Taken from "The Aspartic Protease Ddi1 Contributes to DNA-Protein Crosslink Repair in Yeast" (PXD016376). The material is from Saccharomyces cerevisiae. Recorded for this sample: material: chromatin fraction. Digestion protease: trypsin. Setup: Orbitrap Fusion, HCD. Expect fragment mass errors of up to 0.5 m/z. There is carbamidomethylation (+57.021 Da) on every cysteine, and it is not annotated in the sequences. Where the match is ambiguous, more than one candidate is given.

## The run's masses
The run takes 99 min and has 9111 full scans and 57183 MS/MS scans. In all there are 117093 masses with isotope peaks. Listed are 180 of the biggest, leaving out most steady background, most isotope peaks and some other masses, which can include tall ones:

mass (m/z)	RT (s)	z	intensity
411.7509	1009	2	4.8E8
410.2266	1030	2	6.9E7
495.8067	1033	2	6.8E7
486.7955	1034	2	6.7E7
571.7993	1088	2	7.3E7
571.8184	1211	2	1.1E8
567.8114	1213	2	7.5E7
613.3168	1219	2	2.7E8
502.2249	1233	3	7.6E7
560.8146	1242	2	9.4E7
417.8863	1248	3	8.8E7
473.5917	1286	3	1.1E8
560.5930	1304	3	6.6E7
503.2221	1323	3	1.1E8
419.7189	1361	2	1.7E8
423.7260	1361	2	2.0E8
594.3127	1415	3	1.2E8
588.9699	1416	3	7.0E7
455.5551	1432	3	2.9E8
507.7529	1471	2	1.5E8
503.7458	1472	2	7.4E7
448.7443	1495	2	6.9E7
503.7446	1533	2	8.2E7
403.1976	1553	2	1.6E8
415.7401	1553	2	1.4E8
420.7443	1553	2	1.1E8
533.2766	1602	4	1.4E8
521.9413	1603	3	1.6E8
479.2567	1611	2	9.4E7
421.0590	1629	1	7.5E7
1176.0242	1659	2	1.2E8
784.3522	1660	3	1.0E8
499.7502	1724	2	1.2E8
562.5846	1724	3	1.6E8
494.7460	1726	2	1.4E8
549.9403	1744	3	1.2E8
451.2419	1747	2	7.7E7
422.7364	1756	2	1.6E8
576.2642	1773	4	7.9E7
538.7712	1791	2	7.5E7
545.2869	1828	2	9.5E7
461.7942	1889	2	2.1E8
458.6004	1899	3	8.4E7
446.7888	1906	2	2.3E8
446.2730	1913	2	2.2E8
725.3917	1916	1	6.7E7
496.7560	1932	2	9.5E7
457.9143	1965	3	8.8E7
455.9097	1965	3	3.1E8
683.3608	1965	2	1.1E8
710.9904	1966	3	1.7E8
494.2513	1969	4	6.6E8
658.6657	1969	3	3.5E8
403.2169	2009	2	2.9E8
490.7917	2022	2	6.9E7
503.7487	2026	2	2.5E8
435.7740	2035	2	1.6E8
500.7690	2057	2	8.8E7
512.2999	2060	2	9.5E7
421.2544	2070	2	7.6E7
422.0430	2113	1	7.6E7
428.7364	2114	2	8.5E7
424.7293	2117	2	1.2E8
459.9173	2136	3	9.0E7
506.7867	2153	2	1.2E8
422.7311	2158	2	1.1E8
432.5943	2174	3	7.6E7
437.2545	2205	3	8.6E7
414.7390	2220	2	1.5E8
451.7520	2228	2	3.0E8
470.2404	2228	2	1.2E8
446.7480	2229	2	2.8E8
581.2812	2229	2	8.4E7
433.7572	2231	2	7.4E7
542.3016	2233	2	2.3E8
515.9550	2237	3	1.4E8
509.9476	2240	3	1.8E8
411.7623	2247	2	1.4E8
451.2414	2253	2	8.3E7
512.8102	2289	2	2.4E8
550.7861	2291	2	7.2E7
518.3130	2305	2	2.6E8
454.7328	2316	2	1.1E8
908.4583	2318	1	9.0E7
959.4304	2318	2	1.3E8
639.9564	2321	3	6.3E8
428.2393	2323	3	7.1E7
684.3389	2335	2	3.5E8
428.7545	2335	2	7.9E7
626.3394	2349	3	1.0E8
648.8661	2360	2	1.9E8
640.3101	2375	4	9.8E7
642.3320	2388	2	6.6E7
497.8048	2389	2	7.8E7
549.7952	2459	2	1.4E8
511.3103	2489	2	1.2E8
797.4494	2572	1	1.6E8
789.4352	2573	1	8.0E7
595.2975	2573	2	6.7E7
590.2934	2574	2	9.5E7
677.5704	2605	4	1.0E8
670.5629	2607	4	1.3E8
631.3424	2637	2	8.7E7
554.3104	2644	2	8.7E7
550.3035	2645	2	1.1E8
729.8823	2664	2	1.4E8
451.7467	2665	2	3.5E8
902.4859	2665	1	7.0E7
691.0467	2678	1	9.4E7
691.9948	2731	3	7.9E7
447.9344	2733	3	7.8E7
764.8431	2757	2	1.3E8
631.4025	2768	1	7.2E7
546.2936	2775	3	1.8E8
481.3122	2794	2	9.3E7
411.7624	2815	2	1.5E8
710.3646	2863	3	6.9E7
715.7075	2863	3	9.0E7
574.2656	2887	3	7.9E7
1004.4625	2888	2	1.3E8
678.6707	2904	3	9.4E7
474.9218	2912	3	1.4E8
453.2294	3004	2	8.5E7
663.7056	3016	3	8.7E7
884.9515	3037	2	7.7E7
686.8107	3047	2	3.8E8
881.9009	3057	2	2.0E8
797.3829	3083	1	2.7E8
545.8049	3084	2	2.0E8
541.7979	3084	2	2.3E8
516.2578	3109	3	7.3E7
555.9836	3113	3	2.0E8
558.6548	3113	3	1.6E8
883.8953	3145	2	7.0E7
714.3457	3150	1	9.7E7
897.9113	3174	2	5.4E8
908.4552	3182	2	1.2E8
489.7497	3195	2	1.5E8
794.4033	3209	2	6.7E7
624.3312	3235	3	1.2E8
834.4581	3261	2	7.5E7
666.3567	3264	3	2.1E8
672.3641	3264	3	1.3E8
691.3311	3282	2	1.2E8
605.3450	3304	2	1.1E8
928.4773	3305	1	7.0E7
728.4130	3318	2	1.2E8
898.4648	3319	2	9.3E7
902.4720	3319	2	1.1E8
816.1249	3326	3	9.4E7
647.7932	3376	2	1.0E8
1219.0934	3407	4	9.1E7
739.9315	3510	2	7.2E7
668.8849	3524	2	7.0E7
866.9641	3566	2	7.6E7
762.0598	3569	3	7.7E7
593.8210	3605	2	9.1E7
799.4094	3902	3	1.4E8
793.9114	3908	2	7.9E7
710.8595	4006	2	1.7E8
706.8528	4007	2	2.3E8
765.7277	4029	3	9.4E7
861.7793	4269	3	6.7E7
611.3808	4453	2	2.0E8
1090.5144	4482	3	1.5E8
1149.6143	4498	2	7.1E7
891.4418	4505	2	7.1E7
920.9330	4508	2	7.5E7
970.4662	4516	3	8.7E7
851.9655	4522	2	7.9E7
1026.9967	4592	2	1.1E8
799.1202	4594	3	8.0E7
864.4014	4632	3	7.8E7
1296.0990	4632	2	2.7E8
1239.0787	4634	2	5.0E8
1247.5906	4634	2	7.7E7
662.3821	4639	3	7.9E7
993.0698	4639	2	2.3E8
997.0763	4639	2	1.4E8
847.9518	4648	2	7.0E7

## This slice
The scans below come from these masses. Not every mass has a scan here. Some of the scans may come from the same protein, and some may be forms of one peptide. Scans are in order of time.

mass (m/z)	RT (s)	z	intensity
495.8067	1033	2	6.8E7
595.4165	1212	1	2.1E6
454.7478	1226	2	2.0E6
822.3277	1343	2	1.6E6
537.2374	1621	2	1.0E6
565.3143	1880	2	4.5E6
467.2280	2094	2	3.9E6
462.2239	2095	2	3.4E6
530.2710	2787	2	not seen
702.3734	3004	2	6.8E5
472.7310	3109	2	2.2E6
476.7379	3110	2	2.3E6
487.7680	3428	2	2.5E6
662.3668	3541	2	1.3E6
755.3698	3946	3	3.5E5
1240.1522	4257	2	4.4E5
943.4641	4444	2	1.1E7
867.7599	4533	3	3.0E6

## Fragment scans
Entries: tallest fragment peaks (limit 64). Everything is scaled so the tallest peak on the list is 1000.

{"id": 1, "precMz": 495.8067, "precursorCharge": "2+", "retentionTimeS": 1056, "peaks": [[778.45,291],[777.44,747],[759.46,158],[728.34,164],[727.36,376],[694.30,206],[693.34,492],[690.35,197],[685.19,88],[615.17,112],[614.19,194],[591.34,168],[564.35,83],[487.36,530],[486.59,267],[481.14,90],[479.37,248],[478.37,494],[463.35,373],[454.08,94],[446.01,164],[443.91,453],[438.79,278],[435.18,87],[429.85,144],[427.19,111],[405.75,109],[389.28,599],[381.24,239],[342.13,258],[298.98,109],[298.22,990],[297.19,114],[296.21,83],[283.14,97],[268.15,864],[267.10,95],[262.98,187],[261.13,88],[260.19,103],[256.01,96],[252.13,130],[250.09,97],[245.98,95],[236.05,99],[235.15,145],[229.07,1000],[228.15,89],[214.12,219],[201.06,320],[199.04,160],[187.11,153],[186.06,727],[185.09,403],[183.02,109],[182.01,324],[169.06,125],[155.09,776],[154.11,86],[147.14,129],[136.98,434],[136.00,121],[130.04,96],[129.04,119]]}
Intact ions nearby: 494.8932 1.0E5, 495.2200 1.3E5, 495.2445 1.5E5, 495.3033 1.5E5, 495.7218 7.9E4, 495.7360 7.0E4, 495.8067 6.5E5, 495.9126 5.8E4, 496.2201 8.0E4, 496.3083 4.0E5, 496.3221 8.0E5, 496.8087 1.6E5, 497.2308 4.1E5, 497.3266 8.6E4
ID: IDLSK(+8)QIR(+10)
How sure: confident, 98%
Source protein: Adaptin medium chain homolog APM2 (APM2, P38700)
Peaks accounted for:
y(1) 185.09
a(2) 201.06
b(2) 229.07
y(2) 298.22
b(3) 342.13
b(6) 693.34
b(6) isotope 694.30

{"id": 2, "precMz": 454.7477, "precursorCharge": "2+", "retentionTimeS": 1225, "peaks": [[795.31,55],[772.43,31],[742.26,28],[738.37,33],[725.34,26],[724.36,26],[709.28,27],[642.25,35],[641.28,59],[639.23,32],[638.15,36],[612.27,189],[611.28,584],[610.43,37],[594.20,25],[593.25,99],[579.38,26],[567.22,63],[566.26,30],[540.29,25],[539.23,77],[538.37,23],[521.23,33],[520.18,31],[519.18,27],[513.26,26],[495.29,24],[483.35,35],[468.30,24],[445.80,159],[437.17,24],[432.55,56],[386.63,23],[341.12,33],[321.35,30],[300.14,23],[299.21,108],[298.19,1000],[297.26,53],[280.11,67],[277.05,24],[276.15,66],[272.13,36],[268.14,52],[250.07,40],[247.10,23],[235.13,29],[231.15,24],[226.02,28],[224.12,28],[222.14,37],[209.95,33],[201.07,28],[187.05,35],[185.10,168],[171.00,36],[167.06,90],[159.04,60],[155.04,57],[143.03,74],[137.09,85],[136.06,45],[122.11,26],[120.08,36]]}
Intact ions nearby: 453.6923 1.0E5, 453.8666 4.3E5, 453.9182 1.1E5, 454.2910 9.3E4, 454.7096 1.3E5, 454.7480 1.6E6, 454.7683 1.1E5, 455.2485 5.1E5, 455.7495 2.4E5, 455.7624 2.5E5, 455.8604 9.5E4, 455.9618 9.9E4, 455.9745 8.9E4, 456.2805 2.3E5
ID: R(+10)TPMDLR(+10)
How sure: fairly confident, 95%
Source protein: Eukaryotic translation initiation factor 5 (TIF5, P38431)
Peaks accounted for:
y(1)-H2O 167.06
y(1) 185.10
b(2)-H2O 250.07
b(2) 268.14
y(2) 298.19
precursor-H2O^2+ 445.80
b(5)-H2O 593.25
b(5) 611.28
b(5) isotope 612.27
y(5) 641.28
y(6)-NH3 725.34
y(6) 742.26

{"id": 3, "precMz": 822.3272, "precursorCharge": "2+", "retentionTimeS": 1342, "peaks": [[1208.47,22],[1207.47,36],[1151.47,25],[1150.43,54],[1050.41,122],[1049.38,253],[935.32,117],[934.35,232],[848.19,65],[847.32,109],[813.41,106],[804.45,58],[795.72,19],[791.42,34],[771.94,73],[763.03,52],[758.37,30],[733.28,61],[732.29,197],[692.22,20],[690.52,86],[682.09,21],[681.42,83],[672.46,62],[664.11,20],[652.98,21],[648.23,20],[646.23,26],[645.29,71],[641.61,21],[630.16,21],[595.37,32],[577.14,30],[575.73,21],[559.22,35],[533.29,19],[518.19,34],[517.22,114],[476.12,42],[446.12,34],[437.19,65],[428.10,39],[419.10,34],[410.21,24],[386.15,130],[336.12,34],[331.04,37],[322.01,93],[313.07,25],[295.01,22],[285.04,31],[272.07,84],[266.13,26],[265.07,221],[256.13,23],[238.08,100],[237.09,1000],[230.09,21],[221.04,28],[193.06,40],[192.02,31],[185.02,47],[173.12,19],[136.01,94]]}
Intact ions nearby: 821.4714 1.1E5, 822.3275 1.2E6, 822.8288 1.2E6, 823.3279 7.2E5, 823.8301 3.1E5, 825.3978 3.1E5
ID: TYGDGTDSDSQMNSR(+10)
How sure: confident, 99%
Source protein: Phosphatidylethanolamine N-methyltransferase (CHO2, P05374)
Peaks accounted for:
imm Y 136.01
y(1) 185.02
a(2) 237.09
b(2) 265.07
y(2) 272.07
b(3) 322.01
y(3) 386.15
b(4)-H2O 419.10
b(4) 437.19
b(5)-H2O 476.12
y(4) 517.22
y(4) isotope 518.19
y(10)^2+ 575.73
b(6)-H2O 577.14
y(5) 645.29
y(5) isotope 646.23
y(13)-H2O^2+ 681.42
y(13)^2+ 690.52
b(7)-H2O 692.22
y(6) 732.29
y(6) isotope 733.28
y(14)^2+ 771.94
precursor-H2O^2+ 813.41
y(7) 847.32
y(7) isotope 848.19
y(8) 934.35
y(8) isotope 935.32
y(9) 1049.38
y(9) isotope 1050.41
y(10) 1150.43
y(10) isotope 1151.47
y(11) 1207.47
y(11) isotope 1208.47

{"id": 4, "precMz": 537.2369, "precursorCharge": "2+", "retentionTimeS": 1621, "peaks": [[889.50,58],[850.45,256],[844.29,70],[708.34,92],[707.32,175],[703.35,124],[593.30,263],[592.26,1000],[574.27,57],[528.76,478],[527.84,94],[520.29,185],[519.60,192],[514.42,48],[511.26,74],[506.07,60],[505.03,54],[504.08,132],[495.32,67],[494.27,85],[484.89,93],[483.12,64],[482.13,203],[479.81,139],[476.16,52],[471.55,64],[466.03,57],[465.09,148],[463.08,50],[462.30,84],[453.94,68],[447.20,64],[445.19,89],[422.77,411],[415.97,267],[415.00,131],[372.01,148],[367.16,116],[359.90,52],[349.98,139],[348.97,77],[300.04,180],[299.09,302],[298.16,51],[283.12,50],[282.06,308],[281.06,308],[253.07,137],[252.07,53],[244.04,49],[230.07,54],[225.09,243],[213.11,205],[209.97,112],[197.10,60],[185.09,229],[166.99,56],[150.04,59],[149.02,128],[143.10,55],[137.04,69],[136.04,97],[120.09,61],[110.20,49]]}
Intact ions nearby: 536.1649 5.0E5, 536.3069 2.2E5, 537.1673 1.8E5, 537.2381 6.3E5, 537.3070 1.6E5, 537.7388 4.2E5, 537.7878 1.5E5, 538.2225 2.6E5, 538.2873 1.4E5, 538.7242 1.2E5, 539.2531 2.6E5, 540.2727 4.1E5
ID: DNHDPFYR(+10)
How sure: confident, 99%
Source protein: Eukaryotic translation initiation factor 5 (TIF5, P38431)
Peaks accounted for:
imm H 110.20
imm F 120.09
imm Y 136.04
y(1) 185.09
b(2)-NH3 213.11
b(2) 230.07
b(3)-H2O 348.97
b(3)-NH3 349.98
b(3) 367.16
y(6)^2+ 422.77
b(7)^2+ 445.19
b(4)-NH3 465.09
b(4)-NH3 isotope 466.03
y(7)^2+ 479.81
b(4) 482.13
b(4) isotope 483.12
y(4)-H2O 574.27
y(4) 592.26
y(4) isotope 593.30
y(5) 707.32
y(6) 844.29
b(7) 889.50

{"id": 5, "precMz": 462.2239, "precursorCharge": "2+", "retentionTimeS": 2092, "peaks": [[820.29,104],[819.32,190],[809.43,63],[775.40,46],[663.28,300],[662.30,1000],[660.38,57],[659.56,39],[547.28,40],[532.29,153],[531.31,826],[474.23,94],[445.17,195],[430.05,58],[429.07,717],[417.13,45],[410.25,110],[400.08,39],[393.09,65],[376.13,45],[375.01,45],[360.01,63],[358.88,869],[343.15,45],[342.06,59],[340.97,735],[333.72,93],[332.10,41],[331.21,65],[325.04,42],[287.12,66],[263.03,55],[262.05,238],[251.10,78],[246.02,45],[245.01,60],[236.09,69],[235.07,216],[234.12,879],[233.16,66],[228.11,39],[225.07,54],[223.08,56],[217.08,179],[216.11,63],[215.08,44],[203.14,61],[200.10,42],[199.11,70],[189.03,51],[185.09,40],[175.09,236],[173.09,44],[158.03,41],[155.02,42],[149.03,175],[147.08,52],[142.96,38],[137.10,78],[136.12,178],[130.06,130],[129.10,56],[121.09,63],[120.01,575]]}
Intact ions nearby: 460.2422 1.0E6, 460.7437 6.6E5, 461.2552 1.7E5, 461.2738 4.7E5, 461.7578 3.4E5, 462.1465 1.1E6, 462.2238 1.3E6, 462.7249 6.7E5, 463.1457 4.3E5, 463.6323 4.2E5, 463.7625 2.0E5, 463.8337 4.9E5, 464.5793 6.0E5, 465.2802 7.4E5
ID: NFMGGIER
How sure: confident, 99%
Source protein: Eukaryotic translation initiation factor 5 (TIF5, P38431)
Peaks accounted for:
imm F 120.01
y(1)-NH3 158.03
y(1) 175.09
a(2) 234.12
b(2)-NH3 245.01
b(2) 262.05
y(2)-NH3 287.12
b(3) 393.09
y(3) 417.13
y(4) 474.23
y(5) 531.31
y(5) isotope 532.29
y(6) 662.30
y(6) isotope 663.28
y(7) 809.43

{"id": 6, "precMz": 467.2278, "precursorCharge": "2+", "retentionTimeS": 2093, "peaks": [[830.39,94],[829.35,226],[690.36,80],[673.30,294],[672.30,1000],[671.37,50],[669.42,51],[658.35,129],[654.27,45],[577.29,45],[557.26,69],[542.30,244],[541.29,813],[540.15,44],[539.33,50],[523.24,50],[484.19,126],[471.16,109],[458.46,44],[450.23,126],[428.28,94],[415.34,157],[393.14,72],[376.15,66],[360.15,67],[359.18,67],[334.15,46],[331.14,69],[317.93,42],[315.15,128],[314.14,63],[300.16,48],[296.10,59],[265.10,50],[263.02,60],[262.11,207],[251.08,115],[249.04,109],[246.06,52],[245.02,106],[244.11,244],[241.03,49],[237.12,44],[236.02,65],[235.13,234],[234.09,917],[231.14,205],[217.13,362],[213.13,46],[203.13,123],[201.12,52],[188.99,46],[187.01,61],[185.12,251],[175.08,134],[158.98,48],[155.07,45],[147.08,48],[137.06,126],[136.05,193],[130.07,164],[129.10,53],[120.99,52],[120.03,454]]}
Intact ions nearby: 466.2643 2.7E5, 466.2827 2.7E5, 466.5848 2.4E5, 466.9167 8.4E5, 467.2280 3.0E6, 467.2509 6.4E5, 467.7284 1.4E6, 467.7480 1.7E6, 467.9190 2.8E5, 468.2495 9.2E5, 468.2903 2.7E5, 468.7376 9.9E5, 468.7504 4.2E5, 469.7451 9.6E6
Compared with scan 5, the neutral mass is about 10.01 Da heavier. The peaks in common include that scan's b(2) and b(3). Moved by the same mass: scan 5's y(1) to 185.12, y(4) to 484.19, y(5) to 541.29, y(6) to 672.30.
ID: NFMGGIER(+10)
How sure: confident, 99%
Source protein: Eukaryotic translation initiation factor 5 (TIF5, P38431)
Peaks accounted for:
imm F 120.03
y(1) 185.12
a(2) 234.09
b(2)-H2O 244.11
b(2) 262.11
y(2)-H2O 296.10
y(2) 314.14
b(3)-NH3 376.15
b(3) 393.14
b(4) 450.23
y(4) 484.19
y(5)-H2O 523.24
y(5) 541.29
y(5) isotope 542.30
y(6)-H2O 654.27
y(6) 672.30
y(6) isotope 673.30

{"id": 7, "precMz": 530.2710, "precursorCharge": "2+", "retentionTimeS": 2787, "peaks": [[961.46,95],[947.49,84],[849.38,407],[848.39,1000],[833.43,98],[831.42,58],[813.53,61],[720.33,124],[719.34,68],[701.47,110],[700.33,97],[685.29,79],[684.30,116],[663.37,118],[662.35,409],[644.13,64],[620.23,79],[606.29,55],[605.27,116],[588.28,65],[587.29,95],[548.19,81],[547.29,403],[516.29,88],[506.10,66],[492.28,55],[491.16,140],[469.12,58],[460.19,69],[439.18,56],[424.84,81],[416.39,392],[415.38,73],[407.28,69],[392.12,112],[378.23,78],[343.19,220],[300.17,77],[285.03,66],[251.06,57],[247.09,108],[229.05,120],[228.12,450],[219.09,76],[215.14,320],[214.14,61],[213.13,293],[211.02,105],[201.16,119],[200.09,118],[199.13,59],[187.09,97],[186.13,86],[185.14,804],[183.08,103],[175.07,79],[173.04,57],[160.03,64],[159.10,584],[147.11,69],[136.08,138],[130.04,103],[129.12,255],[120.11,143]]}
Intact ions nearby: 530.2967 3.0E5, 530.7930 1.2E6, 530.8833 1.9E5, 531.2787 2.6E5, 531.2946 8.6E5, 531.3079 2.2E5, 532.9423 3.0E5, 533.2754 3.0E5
ID: not identified

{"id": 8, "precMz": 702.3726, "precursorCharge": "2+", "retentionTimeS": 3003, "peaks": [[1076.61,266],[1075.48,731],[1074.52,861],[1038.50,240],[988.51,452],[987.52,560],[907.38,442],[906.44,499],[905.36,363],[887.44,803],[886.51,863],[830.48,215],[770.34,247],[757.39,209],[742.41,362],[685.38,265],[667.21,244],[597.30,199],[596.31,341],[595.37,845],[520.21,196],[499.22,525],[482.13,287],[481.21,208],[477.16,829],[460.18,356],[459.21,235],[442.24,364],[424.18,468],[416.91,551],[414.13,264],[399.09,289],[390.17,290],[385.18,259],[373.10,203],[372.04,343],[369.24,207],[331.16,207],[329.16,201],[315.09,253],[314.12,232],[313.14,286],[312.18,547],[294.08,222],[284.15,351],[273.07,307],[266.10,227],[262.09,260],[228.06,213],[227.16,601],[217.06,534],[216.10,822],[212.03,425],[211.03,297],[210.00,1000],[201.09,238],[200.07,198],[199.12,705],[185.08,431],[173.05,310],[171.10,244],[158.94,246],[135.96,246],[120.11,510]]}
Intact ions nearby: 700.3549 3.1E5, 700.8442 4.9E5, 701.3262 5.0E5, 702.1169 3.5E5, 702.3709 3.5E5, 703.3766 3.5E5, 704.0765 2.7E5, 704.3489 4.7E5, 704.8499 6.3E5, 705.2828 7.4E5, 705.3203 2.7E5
ID: ESISTGSFPITVR(+10)
How sure: confident, 99%
Source protein: DNA replication licensing factor MCM2 (MCM2, P29469)
Peaks accounted for:
imm F 120.11
y(1) 185.08
b(2)-H2O 199.12
y(2)-H2O 266.10
y(2) 284.15
b(3)-H2O 312.18
y(3) 385.18
b(4)-H2O 399.09
y(4)-NH3 481.21
y(5) 595.37
y(5) isotope 596.31
y(6) 742.41
y(8) 886.51
b(9) 906.44
y(9) 987.52
y(10) 1074.52
y(10) isotope 1075.48

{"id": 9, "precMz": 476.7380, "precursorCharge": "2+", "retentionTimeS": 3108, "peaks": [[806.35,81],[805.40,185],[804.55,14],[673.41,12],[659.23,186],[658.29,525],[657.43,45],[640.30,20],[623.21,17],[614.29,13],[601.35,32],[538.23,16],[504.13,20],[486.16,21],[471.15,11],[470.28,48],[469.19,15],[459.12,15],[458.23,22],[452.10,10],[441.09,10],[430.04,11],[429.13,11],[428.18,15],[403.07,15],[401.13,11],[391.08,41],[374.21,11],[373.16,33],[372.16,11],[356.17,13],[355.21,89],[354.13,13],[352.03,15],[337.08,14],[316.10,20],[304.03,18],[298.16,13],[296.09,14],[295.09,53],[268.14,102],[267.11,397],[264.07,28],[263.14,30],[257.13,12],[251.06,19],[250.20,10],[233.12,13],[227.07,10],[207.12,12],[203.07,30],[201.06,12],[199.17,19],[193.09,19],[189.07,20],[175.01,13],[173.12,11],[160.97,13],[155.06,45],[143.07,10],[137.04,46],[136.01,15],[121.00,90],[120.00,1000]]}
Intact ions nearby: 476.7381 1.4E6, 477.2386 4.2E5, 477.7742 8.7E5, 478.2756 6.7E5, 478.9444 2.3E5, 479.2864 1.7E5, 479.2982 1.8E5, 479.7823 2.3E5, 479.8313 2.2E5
ID: FFGMDSLK(+8)
How sure: confident, 99%
Source protein: Phosphatidylethanolamine N-methyltransferase (CHO2, P05374)
Peaks accounted for:
y(1)-H2O 137.04
y(1) 155.06
a(2) 267.11
y(2) 268.14
b(2) 295.09
y(3) 355.21
y(3) isotope 356.17
y(4) 470.28
y(4) isotope 471.15
y(5) 601.35
y(6) 658.29
y(6) isotope 659.23
y(7) 805.40
y(7) isotope 806.35

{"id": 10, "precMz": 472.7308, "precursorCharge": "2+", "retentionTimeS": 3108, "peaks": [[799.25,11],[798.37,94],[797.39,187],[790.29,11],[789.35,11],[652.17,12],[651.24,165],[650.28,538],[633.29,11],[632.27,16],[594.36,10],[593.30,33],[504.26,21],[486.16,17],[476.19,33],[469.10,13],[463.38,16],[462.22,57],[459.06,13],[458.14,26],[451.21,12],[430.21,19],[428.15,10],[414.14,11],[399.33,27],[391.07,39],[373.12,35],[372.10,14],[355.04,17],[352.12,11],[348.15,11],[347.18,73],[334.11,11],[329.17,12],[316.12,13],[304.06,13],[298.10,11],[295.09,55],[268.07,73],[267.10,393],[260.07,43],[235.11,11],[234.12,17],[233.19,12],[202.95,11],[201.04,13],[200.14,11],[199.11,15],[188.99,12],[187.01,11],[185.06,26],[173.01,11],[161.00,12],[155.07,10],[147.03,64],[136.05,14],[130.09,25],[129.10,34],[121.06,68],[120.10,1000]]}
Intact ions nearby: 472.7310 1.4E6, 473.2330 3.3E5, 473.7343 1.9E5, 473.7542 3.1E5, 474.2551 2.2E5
Relative to scan 9, this peptide measures about 8.01 Da lighter. Shared peaks include scan 9's b(2). Moved by the same mass: that scan's y(1) to 147.03, y(2) to 260.07, y(3) to 347.18, y(4) to 462.22, y(5) to 593.30.
ID: FFGMDSLK
How sure: confident, 99%
Source protein: Phosphatidylethanolamine N-methyltransferase (CHO2, P05374)
Peaks accounted for:
y(1)-H2O 129.10
y(1) 147.03
y(2) 260.07
a(2) 267.10
b(2) 295.09
y(3) 347.18
y(7)^2+ 399.33
y(4) 462.22
y(4) isotope 463.38
y(5) 593.30
y(5) isotope 594.36
y(6) 650.28
y(6) isotope 651.24
y(7) 797.39
b(7) 798.37
b(7) isotope 799.25

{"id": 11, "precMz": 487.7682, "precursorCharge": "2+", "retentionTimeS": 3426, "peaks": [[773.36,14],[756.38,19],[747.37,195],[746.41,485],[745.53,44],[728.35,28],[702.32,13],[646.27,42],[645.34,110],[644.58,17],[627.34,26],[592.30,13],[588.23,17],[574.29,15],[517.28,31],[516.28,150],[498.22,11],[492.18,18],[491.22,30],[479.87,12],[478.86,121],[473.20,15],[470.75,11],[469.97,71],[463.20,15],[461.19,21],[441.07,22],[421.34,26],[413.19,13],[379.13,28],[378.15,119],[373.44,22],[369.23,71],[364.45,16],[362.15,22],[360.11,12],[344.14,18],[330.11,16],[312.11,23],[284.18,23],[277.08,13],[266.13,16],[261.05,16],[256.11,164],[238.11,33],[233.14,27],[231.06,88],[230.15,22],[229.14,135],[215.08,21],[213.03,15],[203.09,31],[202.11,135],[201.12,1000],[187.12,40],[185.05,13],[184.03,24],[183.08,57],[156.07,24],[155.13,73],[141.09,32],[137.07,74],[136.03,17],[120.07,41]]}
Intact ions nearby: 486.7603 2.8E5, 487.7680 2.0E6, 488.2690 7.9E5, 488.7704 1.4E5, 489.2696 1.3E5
ID: DLTEFLTK(+8)
How sure: confident, 99%
Source protein: Phosphatidylethanolamine N-methyltransferase (CHO2, P05374)
Peaks accounted for:
imm F 120.07
y(1)-H2O 137.07
y(1) 155.13
a(2) 201.12
b(2) 229.14
y(2)-H2O 238.11
y(2) 256.11
b(3)-H2O 312.11
y(3) 369.23
b(4)-H2O 441.07
precursor-H2O^2+ 478.86
y(4) 516.28
y(4) isotope 517.28
y(5)-H2O 627.34
y(5) 645.34
y(5) isotope 646.27
y(6)-H2O 728.35
y(6) 746.41
y(6) isotope 747.37

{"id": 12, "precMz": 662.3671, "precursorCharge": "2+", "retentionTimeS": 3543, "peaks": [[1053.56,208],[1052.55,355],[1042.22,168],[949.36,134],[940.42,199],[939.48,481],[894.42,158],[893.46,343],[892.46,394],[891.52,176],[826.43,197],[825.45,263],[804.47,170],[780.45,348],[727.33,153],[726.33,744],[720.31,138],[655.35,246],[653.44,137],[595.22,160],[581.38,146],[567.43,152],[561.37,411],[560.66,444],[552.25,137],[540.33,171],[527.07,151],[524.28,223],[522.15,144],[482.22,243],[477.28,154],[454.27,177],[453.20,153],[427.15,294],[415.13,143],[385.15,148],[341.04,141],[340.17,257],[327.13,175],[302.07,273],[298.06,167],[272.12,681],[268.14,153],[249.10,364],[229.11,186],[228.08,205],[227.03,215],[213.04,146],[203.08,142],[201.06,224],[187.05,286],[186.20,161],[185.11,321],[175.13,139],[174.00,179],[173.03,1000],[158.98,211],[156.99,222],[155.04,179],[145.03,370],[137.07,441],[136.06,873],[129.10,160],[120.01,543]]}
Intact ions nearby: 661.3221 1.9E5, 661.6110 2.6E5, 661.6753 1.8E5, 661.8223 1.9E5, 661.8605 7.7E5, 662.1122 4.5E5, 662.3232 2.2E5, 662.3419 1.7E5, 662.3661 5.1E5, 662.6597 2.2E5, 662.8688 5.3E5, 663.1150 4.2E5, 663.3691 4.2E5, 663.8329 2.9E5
ID: TAVLNVADISHAL
How sure: confident, 99%
Source protein: Eukaryotic translation initiation factor 5 (TIF5, P38431)
Peaks accounted for:
a(2) 145.03
b(2)-H2O 155.04
b(2) 173.03
y(2)-H2O 185.11
y(2) 203.08
b(3) 272.12
y(3) 340.17
b(4) 385.15
y(4) 427.15
b(5)-NH3 482.22
y(5) 540.33
b(11)^2+ 561.37
b(6)-NH3 581.38
precursor-H2O^2+ 653.44
y(6) 655.35
y(7) 726.33
y(7) isotope 727.33
y(8) 825.45
y(9) 939.48
y(9) isotope 940.42
y(10) 1052.55
y(10) isotope 1053.56

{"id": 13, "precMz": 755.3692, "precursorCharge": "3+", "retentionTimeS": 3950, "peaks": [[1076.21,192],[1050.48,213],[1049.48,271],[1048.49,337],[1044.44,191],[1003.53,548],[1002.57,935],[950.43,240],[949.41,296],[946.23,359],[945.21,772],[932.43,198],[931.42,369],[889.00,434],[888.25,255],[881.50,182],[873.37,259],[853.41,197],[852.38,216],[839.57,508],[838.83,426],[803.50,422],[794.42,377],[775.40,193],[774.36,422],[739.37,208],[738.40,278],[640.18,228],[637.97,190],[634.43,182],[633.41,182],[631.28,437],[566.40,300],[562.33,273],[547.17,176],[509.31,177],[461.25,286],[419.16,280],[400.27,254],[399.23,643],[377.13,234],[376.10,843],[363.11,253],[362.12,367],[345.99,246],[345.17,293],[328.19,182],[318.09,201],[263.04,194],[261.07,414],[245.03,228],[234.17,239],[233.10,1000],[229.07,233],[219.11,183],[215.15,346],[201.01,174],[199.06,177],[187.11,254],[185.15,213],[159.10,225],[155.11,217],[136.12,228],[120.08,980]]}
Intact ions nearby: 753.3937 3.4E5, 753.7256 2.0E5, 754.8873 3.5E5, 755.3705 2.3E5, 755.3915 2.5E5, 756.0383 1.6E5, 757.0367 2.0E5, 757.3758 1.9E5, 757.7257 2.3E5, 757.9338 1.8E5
ID: IFDLVAMEATELHYPDYAR(+10)
How sure: confident, 99%
Source protein: DNA replication licensing factor MCM2 (MCM2, P29469)
Peaks accounted for:
imm F 120.08
imm Y 136.12
y(1) 185.15
a(2) 233.10
b(2) 261.07
b(3) 376.10
b(3) isotope 377.13
y(3) 419.16
a(4) 461.25
y(5) 631.28
y(10)^2+ 637.97
y(6) 794.42
y(13)^2+ 803.50
y(14)^2+ 838.83
y(15)^2+ 888.25
y(7) 931.42
y(7) isotope 932.43
y(16)^2+ 945.21
y(17)^2+ 1002.57
y(8) 1044.44
y(18)^2+ 1076.21

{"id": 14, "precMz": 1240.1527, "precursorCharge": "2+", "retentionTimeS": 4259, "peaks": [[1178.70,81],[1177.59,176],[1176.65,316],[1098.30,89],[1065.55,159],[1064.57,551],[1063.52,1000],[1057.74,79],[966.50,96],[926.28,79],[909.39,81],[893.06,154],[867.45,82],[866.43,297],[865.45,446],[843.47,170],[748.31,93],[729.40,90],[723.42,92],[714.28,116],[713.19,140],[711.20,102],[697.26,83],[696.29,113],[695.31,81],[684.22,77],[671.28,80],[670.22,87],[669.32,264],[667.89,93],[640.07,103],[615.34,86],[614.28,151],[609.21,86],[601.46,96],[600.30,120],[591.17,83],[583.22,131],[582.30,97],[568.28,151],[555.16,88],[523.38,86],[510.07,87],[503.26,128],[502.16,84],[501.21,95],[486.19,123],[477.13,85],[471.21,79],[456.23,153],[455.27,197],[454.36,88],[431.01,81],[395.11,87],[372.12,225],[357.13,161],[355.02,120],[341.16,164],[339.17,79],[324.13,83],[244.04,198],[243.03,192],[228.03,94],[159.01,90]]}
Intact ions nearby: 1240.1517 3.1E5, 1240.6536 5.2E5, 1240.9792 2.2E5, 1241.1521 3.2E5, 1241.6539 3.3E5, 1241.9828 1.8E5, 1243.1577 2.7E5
ID: IENEQVETNFVLPTPVTLNWK(+8)
How sure: confident, 99%
Source protein: Phosphatidylethanolamine N-methyltransferase (CHO2, P05374)
Peaks accounted for:
imm W 159.01
b(2) 243.03
y(2)-NH3 324.13
b(3)-H2O 339.17
y(2) 341.16
b(3) 357.13
y(3) 455.27
b(4) 486.19
y(4) 568.28
b(5) 614.28
y(5) 669.32
y(5) isotope 670.22
b(6)-H2O 695.31
b(6)-NH3 696.29
b(6) 713.19
y(7) 865.45
y(7) isotope 866.43
b(8)-NH3 926.28
y(8) 966.50
y(9) 1063.52
y(9) isotope 1064.57
y(10) 1176.65
y(10) isotope 1177.59

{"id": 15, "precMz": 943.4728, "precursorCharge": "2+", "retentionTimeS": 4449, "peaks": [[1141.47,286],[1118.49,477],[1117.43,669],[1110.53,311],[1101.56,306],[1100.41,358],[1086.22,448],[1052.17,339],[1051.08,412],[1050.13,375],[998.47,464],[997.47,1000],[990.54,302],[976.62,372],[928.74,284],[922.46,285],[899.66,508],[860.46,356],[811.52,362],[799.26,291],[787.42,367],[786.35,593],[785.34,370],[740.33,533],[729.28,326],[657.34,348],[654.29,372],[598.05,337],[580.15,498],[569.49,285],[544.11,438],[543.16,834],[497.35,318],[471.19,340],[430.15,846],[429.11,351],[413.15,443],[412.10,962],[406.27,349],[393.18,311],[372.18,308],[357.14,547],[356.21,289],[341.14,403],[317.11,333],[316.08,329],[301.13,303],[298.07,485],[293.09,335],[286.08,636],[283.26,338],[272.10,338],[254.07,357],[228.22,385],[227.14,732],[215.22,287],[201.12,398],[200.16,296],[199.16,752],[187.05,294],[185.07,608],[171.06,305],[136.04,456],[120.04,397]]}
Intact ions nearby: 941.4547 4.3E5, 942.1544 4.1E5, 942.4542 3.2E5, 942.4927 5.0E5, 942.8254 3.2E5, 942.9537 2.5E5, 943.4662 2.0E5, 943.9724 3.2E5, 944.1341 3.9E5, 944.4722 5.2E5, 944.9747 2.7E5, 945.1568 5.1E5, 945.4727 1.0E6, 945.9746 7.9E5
ID: EWNILIQEAMDSVATR(+10)
How sure: confident, 99%
Source protein: Phosphatidylethanolamine N-methyltransferase (CHO2, P05374)
Peaks accounted for:
y(1) 185.07
y(2) 286.08
b(2)-H2O 298.07
b(2) 316.08
y(3) 357.14
b(3)-H2O 412.10
b(3) 430.15
b(4) or y(5) 543.16
y(8) 860.46
y(10) 1117.43
y(10) isotope 1118.49

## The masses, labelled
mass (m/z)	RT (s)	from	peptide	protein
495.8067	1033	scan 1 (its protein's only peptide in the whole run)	IDLSK(+8)QIR(+10)	APM2 (rests on one peptide)
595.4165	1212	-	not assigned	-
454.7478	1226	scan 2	R(+10)TPMDLR(+10)	TIF5
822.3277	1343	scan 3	TYGDGTDSDSQMNSR(+10)	CHO2
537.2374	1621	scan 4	DNHDPFYR(+10)	TIF5
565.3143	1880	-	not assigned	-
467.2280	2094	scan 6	NFMGGIER(+10)	TIF5
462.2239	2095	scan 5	NFMGGIER	TIF5
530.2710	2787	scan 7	not assigned	-
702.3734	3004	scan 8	ESISTGSFPITVR(+10)	MCM2
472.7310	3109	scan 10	FFGMDSLK	CHO2
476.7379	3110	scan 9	FFGMDSLK(+8)	CHO2
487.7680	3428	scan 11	DLTEFLTK(+8)	CHO2
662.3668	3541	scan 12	TAVLNVADISHAL	TIF5
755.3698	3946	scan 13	IFDLVAMEATELHYPDYAR(+10)	MCM2
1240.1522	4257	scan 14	IENEQVETNFVLPTPVTLNWK(+8)	CHO2
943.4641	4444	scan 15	EWNILIQEAMDSVATR(+10)	CHO2
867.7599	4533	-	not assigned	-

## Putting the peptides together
- Scans 2, 4, 5, 6 and 12: 4 peptides of Eukaryotic translation initiation factor 5 (TIF5, P38431). These scans cover residues 8-15, 34-46, 127-133 and 323-330 of its 405 residues.
- Scans 3, 9, 10, 11, 14 and 15: 5 peptides of Phosphatidylethanolamine N-methyltransferase (CHO2, P05374). These scans cover residues 318-332, 635-650, 659-679, 798-805 and 821-828 of its 869 residues.
- Scans 8 and 13: 2 peptides of DNA replication licensing factor MCM2 (MCM2, P29469). These scans cover residues 270-288 and 796-808 of its 868 residues.